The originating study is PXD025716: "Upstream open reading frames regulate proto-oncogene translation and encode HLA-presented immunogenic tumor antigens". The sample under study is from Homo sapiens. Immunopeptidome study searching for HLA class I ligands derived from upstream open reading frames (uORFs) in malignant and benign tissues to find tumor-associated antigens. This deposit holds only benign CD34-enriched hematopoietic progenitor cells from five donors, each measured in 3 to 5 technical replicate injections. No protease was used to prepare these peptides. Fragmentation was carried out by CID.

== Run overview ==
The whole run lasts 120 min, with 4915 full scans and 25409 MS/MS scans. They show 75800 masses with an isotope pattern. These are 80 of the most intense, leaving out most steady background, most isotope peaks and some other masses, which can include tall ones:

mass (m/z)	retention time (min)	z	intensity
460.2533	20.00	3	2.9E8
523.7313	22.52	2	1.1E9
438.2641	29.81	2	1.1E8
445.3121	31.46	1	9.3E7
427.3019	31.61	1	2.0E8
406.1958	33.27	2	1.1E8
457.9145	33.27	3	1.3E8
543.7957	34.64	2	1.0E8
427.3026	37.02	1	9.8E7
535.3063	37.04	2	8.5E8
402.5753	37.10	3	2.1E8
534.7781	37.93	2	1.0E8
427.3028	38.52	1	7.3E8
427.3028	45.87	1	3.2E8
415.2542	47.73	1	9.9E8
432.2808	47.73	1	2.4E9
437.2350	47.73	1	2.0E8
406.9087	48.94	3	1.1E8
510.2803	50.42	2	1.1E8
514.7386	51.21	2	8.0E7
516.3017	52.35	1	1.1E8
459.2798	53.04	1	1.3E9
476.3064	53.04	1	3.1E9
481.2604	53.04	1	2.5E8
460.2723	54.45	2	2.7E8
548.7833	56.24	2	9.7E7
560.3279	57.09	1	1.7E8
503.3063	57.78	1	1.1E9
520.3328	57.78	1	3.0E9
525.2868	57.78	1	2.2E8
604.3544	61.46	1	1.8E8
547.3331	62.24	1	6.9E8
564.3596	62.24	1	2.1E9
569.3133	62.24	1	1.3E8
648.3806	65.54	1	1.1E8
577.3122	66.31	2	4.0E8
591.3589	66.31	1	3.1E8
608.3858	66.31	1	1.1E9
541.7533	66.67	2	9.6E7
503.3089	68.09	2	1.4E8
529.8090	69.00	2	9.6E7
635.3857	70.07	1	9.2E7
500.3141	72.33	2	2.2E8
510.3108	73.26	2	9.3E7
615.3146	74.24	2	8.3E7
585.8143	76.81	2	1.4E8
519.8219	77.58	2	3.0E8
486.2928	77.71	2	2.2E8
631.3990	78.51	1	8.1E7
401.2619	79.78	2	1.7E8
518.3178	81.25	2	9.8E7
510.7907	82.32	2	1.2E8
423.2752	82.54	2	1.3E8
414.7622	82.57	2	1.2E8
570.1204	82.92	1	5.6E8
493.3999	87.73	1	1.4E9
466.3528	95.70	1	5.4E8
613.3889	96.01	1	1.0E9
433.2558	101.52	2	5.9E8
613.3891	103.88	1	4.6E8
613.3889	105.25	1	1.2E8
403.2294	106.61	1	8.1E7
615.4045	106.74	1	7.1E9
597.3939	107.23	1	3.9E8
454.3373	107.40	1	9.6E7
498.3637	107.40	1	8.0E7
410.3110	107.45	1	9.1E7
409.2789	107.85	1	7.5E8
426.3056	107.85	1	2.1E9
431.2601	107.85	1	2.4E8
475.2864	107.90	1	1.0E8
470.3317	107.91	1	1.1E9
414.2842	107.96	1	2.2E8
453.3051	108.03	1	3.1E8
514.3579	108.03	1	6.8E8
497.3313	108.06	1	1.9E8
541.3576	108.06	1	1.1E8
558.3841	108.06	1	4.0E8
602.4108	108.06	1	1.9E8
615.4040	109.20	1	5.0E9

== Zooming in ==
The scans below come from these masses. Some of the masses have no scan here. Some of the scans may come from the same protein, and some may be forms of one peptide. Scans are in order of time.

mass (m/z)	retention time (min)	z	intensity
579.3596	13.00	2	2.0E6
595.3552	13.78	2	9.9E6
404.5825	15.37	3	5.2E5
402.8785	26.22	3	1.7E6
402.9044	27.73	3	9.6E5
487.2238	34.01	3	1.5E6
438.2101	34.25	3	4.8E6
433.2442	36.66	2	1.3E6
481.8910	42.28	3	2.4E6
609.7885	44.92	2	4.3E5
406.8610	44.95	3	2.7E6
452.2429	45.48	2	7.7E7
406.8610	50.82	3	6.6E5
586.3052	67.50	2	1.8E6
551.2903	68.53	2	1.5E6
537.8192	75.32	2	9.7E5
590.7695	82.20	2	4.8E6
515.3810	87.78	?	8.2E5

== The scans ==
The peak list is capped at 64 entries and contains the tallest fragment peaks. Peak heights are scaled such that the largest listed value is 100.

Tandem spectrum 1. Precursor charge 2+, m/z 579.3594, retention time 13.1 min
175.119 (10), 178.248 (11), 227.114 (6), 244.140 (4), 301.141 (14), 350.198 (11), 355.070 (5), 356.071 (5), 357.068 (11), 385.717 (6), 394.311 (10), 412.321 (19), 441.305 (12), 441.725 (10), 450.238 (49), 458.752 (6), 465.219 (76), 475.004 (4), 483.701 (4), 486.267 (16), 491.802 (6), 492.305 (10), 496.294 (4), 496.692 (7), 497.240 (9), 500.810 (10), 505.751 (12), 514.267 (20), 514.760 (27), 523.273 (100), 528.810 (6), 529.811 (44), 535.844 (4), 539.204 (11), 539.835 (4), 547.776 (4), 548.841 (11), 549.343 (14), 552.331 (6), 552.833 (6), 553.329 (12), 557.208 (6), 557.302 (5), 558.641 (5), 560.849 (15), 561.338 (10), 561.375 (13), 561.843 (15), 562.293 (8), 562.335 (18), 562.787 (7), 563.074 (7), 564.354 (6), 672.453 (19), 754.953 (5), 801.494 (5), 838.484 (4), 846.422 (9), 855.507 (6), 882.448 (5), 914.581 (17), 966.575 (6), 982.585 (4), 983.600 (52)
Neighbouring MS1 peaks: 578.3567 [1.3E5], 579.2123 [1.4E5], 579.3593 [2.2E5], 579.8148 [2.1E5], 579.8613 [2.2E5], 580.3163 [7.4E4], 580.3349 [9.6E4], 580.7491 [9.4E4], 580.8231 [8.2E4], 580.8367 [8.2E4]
Interpreted peaks:
y1 175.12
b2-NH3 227.11
b2 244.14
b4 486.27
b8(2+) 492.31
y8(2+) 535.84
y5 672.45
y6 801.49
b7-NH3 838.48
b7 855.51
y7 914.58
b8-NH3 966.58
b8 983.60
Best hit: SRIEKQLKR
Match confidence: confident

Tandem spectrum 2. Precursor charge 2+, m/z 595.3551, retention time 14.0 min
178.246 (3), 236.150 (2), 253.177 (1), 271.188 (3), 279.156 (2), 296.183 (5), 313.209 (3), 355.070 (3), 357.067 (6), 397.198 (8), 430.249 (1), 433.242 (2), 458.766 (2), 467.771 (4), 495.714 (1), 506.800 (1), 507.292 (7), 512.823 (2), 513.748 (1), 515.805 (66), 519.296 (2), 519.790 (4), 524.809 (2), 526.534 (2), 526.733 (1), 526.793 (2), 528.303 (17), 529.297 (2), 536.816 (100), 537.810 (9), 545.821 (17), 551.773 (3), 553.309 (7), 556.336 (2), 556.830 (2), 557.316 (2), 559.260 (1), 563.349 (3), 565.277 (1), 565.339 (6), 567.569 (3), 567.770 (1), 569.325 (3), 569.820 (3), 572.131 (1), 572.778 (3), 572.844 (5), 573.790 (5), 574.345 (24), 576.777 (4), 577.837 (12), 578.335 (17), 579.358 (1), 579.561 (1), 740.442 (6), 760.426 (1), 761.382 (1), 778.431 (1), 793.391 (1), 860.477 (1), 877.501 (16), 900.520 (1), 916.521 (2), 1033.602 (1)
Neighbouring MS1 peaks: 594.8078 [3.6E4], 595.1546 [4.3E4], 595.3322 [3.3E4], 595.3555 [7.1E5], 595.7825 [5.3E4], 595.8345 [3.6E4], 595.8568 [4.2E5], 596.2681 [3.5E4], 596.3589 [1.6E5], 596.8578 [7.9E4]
Interpreted peaks:
b2-NH3 296.18
b2 313.21
b3-NH3 433.24
b7(2+) 458.77
b8-NH3(2+) 528.30
b8(2+) 536.82
y6 740.44
y7-NH3 860.48
y7 877.50
b7 916.52
y8 1033.60
Best hit: RRHPQLQRV
Match confidence: confident

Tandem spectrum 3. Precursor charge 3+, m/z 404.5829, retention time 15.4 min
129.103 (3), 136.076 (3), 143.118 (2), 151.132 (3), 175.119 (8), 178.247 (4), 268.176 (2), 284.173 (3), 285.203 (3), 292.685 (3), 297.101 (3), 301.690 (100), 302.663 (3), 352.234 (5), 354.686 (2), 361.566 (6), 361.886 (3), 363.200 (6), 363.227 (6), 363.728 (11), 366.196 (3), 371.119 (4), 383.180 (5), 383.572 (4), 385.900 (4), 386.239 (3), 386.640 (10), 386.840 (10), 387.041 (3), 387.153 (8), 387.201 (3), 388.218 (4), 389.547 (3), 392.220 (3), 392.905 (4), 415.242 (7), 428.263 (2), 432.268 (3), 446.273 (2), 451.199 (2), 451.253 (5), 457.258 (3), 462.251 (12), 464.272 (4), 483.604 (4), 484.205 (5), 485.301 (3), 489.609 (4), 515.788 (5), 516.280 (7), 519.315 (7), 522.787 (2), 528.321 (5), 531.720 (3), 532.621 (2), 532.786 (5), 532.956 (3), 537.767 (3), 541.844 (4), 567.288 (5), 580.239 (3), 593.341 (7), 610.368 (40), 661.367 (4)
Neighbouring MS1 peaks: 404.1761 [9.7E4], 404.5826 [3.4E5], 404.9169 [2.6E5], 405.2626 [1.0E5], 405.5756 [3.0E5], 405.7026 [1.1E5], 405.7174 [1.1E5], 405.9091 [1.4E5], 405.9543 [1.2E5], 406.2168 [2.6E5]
Interpreted peaks:
y1 175.12
b2-NH3 268.18
b2 285.20
y5-H2O(2+) 292.69
y5(2+) 301.69
y9(3+) 361.89
y3-NH3 415.24
internal GLTR 428.26
y3 432.27
y8(2+) 464.27
b9(2+) 519.32
y4-NH3 528.32
b5-NH3 593.34
b5 610.37
Best hit: KRLPDGLTRR
Match confidence: probable

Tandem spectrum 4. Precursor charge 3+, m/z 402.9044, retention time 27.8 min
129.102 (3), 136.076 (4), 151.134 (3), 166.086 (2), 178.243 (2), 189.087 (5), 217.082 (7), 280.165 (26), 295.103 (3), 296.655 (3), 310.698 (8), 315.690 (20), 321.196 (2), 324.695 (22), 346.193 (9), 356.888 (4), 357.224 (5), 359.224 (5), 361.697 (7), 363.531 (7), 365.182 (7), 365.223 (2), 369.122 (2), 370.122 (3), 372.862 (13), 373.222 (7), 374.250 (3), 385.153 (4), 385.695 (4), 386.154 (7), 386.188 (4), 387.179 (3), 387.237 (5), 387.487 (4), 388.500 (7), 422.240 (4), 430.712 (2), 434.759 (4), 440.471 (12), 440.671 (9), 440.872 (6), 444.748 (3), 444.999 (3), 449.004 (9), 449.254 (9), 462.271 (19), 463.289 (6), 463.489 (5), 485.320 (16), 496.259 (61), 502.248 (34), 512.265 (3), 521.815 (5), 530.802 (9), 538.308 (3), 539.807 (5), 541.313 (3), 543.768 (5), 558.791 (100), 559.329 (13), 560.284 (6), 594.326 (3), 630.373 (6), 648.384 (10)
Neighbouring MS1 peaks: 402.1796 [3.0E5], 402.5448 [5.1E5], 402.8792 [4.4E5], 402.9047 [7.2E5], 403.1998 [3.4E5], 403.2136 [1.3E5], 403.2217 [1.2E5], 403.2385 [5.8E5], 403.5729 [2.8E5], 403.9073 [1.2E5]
Interpreted peaks:
y1-H2O 129.10
Imm-Y 136.08
y5(2+) 280.17
b5-H2O(2+) 315.69
b5(2+) 324.70
b3 357.22
y6(2+) 361.70
y3 365.22
b6(2+) 373.22
y4 462.27
b4 485.32
b9(2+) 530.80
y5 559.33
b5-H2O 630.37
b5 648.38
Best hit: SRLKYPPFAK
Match confidence: confident

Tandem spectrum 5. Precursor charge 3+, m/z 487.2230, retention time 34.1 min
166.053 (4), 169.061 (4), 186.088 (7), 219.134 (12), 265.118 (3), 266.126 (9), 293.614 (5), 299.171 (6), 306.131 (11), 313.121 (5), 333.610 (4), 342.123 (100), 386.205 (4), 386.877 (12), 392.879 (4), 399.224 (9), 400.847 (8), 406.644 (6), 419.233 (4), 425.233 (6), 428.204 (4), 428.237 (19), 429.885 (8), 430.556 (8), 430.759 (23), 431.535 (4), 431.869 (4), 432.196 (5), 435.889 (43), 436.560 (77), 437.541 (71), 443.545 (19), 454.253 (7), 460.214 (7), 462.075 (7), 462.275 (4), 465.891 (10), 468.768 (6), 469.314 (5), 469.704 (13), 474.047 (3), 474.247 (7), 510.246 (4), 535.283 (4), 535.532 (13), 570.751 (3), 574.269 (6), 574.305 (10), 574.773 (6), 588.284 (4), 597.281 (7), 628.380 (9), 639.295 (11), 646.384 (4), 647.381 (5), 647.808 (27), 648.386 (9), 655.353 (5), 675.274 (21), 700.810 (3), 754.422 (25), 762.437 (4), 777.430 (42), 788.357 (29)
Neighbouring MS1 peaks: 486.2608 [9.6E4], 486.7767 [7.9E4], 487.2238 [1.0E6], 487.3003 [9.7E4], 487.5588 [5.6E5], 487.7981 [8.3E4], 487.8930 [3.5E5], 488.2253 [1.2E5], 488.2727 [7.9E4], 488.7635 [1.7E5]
Interpreted peaks:
y1 166.05
y2 313.12
b6(2+) 432.20
p-CH4SO(3+) 465.89
b7(2+) 510.25
b8(2+) 574.27
b8(2+)+i 574.77
y4 597.28
b9-NH3(2+) 639.30
b9(2+) 647.81
Best hit: WRYDNQRQFM[+15.9949]
Match confidence: probable

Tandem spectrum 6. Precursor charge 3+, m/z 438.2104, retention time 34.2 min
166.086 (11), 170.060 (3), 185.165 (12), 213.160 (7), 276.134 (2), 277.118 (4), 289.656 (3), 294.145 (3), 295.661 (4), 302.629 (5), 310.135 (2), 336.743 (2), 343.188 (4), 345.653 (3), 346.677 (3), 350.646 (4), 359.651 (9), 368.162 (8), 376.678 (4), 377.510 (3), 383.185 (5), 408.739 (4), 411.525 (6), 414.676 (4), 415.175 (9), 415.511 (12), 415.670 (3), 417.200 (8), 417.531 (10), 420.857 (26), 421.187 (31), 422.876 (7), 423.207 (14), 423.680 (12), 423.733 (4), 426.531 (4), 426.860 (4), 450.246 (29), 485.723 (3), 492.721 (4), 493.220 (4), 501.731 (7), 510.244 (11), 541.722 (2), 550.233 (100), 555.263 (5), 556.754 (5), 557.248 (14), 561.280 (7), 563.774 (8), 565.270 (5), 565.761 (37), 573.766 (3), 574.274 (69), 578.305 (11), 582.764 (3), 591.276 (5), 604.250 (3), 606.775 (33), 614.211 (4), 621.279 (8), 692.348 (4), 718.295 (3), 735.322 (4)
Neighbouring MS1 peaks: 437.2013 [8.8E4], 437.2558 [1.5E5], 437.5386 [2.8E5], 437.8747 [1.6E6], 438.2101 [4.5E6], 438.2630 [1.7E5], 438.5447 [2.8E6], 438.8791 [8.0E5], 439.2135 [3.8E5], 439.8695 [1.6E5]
Relative to scan 5, this peptide measures about 147.04 Da lighter. Shared peaks include scan 5's b7(2+) and b8(2+). Shifted by that mass: scan 5's y2 to 166.09 (y1 here), y4 to 450.25 (y3 here).
Interpreted peaks:
y1 166.09
y2-H2O 276.13
y2-NH3 277.12
y4(2+) 289.66
y2 294.15
b4-NH3(2+) 302.63
b2 343.19
y5(2+) 346.68
b5-NH3(2+) 359.65
b5(2+) 368.16
b6-NH3(2+) 423.68
y3 450.25
y7(2+) 485.72
b7-NH3(2+) 501.73
b7(2+) 510.24
y8-NH3(2+) 555.26
y4-NH3 561.28
y8(2+) 563.77
b8-H2O(2+) 565.27
b8-NH3(2+) 565.76
b8(2+) 574.27
y4 578.31
b4-NH3 604.25
b4 621.28
y5 692.35
b5-NH3 718.30
b5 735.32
Best hit: WRYDNQRQF
Match confidence: confident

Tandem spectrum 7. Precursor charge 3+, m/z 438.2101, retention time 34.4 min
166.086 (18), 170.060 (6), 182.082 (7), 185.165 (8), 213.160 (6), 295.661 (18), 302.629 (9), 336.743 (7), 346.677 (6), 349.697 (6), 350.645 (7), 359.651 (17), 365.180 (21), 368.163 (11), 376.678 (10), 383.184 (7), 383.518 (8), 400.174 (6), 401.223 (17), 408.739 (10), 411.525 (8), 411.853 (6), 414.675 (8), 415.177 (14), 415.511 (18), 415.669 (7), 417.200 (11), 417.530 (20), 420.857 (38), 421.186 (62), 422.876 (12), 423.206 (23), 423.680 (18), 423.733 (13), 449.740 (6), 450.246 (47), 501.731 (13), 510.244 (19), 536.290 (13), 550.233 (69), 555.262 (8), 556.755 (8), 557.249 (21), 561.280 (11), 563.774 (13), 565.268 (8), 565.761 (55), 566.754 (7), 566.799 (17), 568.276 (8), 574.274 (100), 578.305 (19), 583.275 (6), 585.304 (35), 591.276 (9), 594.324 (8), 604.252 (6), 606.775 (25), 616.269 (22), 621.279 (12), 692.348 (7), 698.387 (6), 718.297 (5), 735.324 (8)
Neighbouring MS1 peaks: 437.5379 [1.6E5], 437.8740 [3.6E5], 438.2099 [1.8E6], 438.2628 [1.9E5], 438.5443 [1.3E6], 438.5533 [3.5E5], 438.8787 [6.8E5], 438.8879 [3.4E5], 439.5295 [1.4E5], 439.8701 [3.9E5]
Same precursor as scan 6 and at about the same time. The peaks in common include scan 6's b7(2+), b8(2+), y1, y3, y4, y5, y5(2+) and y8(2+).
Interpreted peaks:
y1 166.09
b4-NH3(2+) 302.63
y5(2+) 346.68
b5-NH3(2+) 359.65
b5(2+) 368.16
b6-NH3(2+) 423.68
y3 450.25
b7-NH3(2+) 501.73
b7(2+) 510.24
y8-NH3(2+) 555.26
y4-NH3 561.28
y8(2+) 563.77
b8-H2O(2+) 565.27
b8-NH3(2+) 565.76
b8(2+) 574.27
y4 578.31
b4-NH3 604.25
b4 621.28
y5 692.35
b5-NH3 718.30
b5 735.32
Best hit: WRYDNQRQF
Match confidence: confident

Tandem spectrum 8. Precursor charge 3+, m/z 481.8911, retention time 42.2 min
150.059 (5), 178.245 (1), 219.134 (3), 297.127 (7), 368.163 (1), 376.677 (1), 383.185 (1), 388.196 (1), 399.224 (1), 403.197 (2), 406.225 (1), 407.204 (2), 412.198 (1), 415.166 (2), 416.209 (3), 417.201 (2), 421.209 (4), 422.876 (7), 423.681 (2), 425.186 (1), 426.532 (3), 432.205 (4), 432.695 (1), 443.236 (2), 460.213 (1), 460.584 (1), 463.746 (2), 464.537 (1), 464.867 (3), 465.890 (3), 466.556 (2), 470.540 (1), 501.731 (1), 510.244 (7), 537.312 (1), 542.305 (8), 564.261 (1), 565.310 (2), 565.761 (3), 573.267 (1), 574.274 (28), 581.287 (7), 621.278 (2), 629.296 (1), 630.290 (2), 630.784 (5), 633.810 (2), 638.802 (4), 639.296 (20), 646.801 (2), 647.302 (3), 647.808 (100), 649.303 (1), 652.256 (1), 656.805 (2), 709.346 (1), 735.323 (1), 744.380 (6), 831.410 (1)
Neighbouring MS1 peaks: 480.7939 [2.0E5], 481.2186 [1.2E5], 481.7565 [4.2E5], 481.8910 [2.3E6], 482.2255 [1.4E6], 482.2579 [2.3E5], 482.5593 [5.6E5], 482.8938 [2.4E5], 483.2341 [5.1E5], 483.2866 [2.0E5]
Against scan 5, this peptide measures about 16.00 Da lighter. Recurring here: that scan's b7(2+), b8(2+) and b9(2+). Shifted by that mass: that scan's y1 to 150.06, y2 to 297.13, y4 to 581.29.
Interpreted peaks:
y1 150.06
y2 297.13
b5(2+) 368.16
y6(2+) 412.20
b6-NH3(2+) 423.68
y3 425.19
b7-NH3(2+) 501.73
b7(2+) 510.24
y4-NH3 564.26
b8-NH3(2+) 565.76
b8(2+) 574.27
y4 581.29
b4 621.28
y9(2+) 629.30
b9-H2O(2+) 638.80
b9-NH3(2+) 639.30
b9(2+) 647.81
y5 709.35
b5 735.32
Best hit: WRYDNQRQFM
Match confidence: confident

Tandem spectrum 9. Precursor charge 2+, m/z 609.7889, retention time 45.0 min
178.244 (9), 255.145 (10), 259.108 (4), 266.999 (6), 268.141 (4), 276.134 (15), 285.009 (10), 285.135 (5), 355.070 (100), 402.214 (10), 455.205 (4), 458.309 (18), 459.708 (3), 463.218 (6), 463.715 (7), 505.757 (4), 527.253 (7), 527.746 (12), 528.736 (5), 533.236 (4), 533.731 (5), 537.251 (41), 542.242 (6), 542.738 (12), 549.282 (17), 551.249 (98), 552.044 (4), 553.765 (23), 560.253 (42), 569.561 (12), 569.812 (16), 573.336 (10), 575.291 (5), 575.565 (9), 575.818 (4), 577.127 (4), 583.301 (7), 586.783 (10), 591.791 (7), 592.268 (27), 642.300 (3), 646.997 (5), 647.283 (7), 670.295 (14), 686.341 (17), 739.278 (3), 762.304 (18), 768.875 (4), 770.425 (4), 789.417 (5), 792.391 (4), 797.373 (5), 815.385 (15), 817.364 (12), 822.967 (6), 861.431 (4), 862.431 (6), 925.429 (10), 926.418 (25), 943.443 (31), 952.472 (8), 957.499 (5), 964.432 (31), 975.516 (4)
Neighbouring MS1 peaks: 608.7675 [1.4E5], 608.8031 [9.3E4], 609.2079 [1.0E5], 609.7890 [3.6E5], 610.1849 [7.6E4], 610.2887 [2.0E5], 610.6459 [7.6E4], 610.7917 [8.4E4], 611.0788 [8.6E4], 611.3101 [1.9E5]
Interpreted peaks:
y2 255.15
b2-NH3 259.11
b2 276.13
internal HF 285.14
y3 402.21
y7-H2O(2+) 463.22
y7-NH3(2+) 463.72
y8-H2O(2+) 527.25
y8-NH3(2+) 527.75
b4 533.24
b8-H2O(2+) 542.24
b8-NH3(2+) 542.74
y4 549.28
b8(2+) 551.25
a5 642.30
b5 670.30
y5 686.34
y6-H2O 797.37
y6 815.39
b6 817.36
y7-H2O 925.43
y7-NH3 926.42
y7 943.44
b7 964.43
Best hit: FQQEHFFHV
Match confidence: confident

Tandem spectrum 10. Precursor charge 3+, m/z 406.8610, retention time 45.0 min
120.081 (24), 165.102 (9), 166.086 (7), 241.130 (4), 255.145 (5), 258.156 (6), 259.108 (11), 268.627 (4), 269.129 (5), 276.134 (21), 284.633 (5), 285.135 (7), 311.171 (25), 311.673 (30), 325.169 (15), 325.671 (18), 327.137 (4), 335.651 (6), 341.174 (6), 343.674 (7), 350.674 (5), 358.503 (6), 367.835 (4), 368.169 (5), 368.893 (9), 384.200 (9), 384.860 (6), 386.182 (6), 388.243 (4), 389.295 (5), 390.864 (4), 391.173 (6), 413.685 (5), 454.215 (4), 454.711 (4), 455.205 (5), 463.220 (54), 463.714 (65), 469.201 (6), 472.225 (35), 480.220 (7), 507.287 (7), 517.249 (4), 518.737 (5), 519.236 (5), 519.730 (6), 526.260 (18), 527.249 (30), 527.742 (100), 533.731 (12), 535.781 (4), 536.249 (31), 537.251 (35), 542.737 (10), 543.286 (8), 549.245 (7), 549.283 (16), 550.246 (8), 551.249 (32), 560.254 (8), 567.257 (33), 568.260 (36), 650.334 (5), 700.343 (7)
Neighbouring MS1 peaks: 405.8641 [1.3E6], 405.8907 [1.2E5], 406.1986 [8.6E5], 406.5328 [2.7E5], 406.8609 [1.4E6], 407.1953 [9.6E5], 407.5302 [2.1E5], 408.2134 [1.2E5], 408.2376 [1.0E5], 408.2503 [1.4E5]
The same neutral mass as scan 9, in a different charge state and at about the same time. Recurring here: scan 9's b2, b8(2+), y2 and y4.
Interpreted peaks:
Imm-F 120.08
y2 255.15
b2-NH3 259.11
b2 276.13
internal HF 285.14
b5-NH3(2+) 327.14
b5(2+) 335.65
y5(2+) 343.67
y3-H2O 384.20
b3-H2O 386.18
y7-H2O(2+) 463.22
y7-NH3(2+) 463.71
y7(2+) 472.23
y8-H2O(2+) 527.25
y8-NH3(2+) 527.74
y8(2+) 536.25
b8-NH3(2+) 542.74
y4 549.28
b8(2+) 551.25
Best hit: FQQEHFFHV
Match confidence: confident

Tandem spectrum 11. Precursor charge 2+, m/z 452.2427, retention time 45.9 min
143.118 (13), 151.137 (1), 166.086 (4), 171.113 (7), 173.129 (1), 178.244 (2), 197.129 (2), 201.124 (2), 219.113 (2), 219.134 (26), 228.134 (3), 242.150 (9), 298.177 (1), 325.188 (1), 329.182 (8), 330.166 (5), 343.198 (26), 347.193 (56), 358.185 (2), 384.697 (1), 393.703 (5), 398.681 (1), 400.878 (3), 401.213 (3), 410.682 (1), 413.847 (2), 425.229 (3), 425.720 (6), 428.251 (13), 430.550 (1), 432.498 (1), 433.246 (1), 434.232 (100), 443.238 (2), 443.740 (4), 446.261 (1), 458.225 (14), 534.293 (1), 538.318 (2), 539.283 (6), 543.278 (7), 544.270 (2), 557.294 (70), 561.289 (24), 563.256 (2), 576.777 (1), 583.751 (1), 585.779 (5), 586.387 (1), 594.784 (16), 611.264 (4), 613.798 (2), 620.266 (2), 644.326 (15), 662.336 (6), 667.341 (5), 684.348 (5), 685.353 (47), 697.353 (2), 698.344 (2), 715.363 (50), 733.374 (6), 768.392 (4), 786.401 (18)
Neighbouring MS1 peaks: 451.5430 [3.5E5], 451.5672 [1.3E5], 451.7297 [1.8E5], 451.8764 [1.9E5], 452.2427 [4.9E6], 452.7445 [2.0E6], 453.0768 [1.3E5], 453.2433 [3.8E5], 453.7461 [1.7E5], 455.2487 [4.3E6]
Interpreted peaks:
a2 143.12
b2 171.11
y2-H2O 201.12
y2 219.13
internal VQ 228.13
b3 242.15
b4-H2O 325.19
y3-H2O 329.18
y3-NH3 330.17
b4 343.20
y3 347.19
y4-H2O 428.25
p-H2O(2+) 443.24
y4 446.26
b5 458.23
b6-H2O 539.28
y5-H2O 543.28
b6 557.29
y5 561.29
y6-H2O 644.33
y6 662.34
b7-H2O 667.34
b7 685.35
y7-H2O 715.36
y7 733.37
b8-H2O 768.39
b8 786.40
Best hit: GLATDVQTV
Match confidence: confident

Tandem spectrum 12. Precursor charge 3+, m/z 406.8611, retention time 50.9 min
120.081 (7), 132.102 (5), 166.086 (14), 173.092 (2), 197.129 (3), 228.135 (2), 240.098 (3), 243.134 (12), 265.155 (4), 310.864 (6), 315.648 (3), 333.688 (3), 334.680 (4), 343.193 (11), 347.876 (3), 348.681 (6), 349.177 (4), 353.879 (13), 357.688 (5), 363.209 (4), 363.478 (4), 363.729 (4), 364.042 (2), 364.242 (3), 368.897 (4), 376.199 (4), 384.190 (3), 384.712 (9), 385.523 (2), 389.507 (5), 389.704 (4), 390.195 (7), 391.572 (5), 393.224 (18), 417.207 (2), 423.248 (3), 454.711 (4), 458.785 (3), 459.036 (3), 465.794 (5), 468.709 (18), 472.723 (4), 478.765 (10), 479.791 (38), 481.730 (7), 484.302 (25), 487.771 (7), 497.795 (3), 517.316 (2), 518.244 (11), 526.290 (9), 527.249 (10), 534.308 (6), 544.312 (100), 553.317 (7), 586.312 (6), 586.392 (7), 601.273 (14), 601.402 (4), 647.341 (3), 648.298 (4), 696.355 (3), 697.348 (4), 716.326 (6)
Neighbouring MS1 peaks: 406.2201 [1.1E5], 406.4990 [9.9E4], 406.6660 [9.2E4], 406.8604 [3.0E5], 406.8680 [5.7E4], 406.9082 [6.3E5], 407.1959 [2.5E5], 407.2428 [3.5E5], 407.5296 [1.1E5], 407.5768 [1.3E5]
Interpreted peaks:
Imm-F 120.08
y1 166.09
b2-NH3 240.10
y2 265.16
y5(2+) 348.68
y6(2+) 417.21
b7-H2O(2+) 468.71
y7-H2O(2+) 472.72
y7(2+) 481.73
b8-H2O(2+) 518.24
b8(2+) 527.25
y5 696.36
Best hit: QQEHFFHVF
Match confidence: confident

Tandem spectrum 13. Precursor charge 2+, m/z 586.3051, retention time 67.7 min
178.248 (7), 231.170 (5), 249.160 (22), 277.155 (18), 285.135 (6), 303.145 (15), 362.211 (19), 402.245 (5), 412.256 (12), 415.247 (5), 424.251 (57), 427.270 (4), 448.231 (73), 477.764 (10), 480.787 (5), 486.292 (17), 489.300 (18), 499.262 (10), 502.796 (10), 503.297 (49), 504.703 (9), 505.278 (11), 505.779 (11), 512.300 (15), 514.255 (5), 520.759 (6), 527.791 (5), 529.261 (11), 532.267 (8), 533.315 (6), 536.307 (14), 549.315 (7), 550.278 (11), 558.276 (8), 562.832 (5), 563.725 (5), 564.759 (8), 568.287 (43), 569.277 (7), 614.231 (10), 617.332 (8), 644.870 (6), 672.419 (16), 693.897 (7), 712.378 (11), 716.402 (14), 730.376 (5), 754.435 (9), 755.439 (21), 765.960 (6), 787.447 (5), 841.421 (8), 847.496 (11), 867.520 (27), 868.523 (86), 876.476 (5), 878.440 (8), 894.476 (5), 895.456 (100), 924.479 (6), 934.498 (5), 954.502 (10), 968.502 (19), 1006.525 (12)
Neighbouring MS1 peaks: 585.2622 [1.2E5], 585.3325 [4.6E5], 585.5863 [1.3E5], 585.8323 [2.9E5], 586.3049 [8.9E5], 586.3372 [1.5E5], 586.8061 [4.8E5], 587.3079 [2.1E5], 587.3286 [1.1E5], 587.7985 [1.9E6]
Interpreted peaks:
a2 249.16
b2 277.16
y7(2+) 448.23
y8-H2O(2+) 520.76
internal PEVFEK 730.38
y7 895.46
b8 1006.53
Best hit: LYPEVFEKF
Match confidence: probable

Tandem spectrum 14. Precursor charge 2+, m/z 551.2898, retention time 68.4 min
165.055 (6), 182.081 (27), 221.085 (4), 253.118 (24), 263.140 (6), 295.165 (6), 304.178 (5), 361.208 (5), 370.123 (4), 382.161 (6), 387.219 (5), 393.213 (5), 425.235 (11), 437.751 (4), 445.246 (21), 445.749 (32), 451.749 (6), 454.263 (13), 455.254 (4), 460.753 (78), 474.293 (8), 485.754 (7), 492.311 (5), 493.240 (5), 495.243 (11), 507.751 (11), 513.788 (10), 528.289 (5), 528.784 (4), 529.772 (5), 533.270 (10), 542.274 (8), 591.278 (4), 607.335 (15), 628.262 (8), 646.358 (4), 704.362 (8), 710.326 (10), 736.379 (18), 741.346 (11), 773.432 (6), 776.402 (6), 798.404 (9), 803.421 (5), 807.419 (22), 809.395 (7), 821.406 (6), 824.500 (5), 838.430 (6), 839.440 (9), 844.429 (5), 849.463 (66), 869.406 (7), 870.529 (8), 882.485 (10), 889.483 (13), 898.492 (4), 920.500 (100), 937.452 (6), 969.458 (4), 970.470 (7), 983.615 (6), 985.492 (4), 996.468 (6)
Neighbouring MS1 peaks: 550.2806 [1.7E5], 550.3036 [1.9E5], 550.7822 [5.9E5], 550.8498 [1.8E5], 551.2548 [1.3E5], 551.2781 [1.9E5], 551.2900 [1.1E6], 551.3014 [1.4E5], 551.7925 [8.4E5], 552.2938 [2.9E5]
Interpreted peaks:
y1 182.08
y2 253.12
b5-H2O(2+) 295.17
b2 304.18
b7(2+) 425.24
b8-H2O(2+) 451.75
b8(2+) 460.75
y4 495.24
b5 607.34
b6 736.38
y7 798.40
b7 849.46
b8 920.50
Best hit: FRFGVEIAY
Match confidence: confident

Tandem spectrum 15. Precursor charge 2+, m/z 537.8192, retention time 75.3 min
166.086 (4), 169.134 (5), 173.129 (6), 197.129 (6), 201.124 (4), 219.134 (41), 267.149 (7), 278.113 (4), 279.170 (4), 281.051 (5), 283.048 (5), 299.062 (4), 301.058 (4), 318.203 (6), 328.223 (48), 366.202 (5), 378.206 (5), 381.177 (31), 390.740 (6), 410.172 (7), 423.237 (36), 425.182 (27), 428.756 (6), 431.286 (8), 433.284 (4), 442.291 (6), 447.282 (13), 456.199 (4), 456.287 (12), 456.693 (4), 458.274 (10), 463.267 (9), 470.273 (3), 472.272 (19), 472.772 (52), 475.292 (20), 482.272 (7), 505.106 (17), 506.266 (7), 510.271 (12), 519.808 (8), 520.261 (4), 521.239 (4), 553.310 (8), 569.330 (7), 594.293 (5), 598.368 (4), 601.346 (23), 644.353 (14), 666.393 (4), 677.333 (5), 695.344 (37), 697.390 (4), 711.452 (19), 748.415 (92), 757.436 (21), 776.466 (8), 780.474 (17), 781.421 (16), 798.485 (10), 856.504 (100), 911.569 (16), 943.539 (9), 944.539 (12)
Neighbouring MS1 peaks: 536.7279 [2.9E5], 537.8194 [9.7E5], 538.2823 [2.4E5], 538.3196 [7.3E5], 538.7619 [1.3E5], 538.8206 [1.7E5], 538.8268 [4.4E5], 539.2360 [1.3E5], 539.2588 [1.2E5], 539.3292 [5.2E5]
Interpreted peaks:
y2-H2O 201.12
y2 219.13
y3 318.20
b7(2+) 428.76
y4 431.29
b4 458.27
b8-H2O(2+) 463.27
b8(2+) 472.27
b5 644.35
b6 757.44
b7 856.50
b8 943.54
Best hit: SRLTWLVSL
Match confidence: confident

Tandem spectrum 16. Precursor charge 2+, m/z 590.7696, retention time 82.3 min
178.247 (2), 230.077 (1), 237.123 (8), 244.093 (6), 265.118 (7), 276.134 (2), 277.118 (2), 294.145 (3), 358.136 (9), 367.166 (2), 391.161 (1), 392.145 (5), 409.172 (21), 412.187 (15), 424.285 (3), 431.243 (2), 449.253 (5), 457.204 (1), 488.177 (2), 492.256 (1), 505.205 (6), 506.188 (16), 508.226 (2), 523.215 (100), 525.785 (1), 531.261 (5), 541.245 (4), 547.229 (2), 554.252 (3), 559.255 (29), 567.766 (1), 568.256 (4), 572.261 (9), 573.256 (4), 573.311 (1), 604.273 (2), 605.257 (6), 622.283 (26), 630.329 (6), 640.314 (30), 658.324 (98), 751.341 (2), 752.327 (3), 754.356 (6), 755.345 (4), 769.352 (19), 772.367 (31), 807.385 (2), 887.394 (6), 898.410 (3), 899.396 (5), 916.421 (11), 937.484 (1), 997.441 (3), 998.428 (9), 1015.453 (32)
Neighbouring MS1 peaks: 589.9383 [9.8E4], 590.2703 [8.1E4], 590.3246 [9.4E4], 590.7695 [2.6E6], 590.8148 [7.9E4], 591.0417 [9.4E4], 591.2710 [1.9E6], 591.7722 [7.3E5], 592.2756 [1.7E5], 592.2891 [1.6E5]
Interpreted peaks:
internal ND 230.08
a2 237.12
internal DQ 244.09
b2 265.12
y2-H2O 276.13
y2-NH3 277.12
y2 294.15
internal NDQ 358.14
y3-H2O 391.16
y3-NH3 392.15
y3 409.17
b3 412.19
internal VNDQ 457.20
y4-H2O 505.21
y4-NH3 506.19
y4 523.22
a4 531.26
b4-H2O 541.25
b4 559.26
y5-H2O 604.27
y5-NH3 605.26
y5 622.28
a5 630.33
b5-H2O 640.31
b5 658.32
y6-H2O 751.34
y6-NH3 752.33
b6-H2O 754.36
b6-NH3 755.35
y6 769.35
b6 772.37
b7 887.39
y7-H2O 898.41
y7-NH3 899.40
y7 916.42
b8-H2O 997.44
b8-NH3 998.43
b8 1015.45
Best hit: TYFFVNDQF
Match confidence: confident

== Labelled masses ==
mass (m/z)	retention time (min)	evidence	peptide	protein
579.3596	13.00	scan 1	SRIEKQLKR	MCM5
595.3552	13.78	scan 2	RRHPQLQRV	MMP8
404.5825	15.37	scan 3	KRLPDGLTRR	MCM5
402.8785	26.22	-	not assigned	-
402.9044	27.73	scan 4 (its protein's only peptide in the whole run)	SRLKYPPFAK	ERI1 (rests on one peptide)
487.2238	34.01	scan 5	WRYDNQRQFM[+15.9949]	MMP8
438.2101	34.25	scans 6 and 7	WRYDNQRQF	MMP8
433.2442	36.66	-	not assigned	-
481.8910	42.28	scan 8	WRYDNQRQFM	MMP8
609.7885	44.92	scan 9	FQQEHFFHV	MMP8
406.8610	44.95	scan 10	FQQEHFFHV	MMP8
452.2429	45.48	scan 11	GLATDVQTV	PSMB3
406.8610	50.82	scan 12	QQEHFFHVF	MMP8
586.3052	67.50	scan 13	LYPEVFEKF	ATAD2
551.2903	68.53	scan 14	FRFGVEIAY	FBH1
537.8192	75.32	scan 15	SRLTWLVSL	BLVRA
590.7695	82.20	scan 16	TYFFVNDQF	MMP8
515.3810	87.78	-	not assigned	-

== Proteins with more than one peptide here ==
- Scans 1 and 3: 2 peptides of DNA replication licensing factor MCM5 (MCM5, P33992). These scans cover residues 363-372 and 673-681 of its 734 residues.
- Scans 2, 5, 6, 7, 8, 9, 10, 12 and 16: 6 peptides of Neutrophil collagenase (MMP8, P22894). These scans cover residues 305-313, 387-405 and 428-437 of its 467 residues.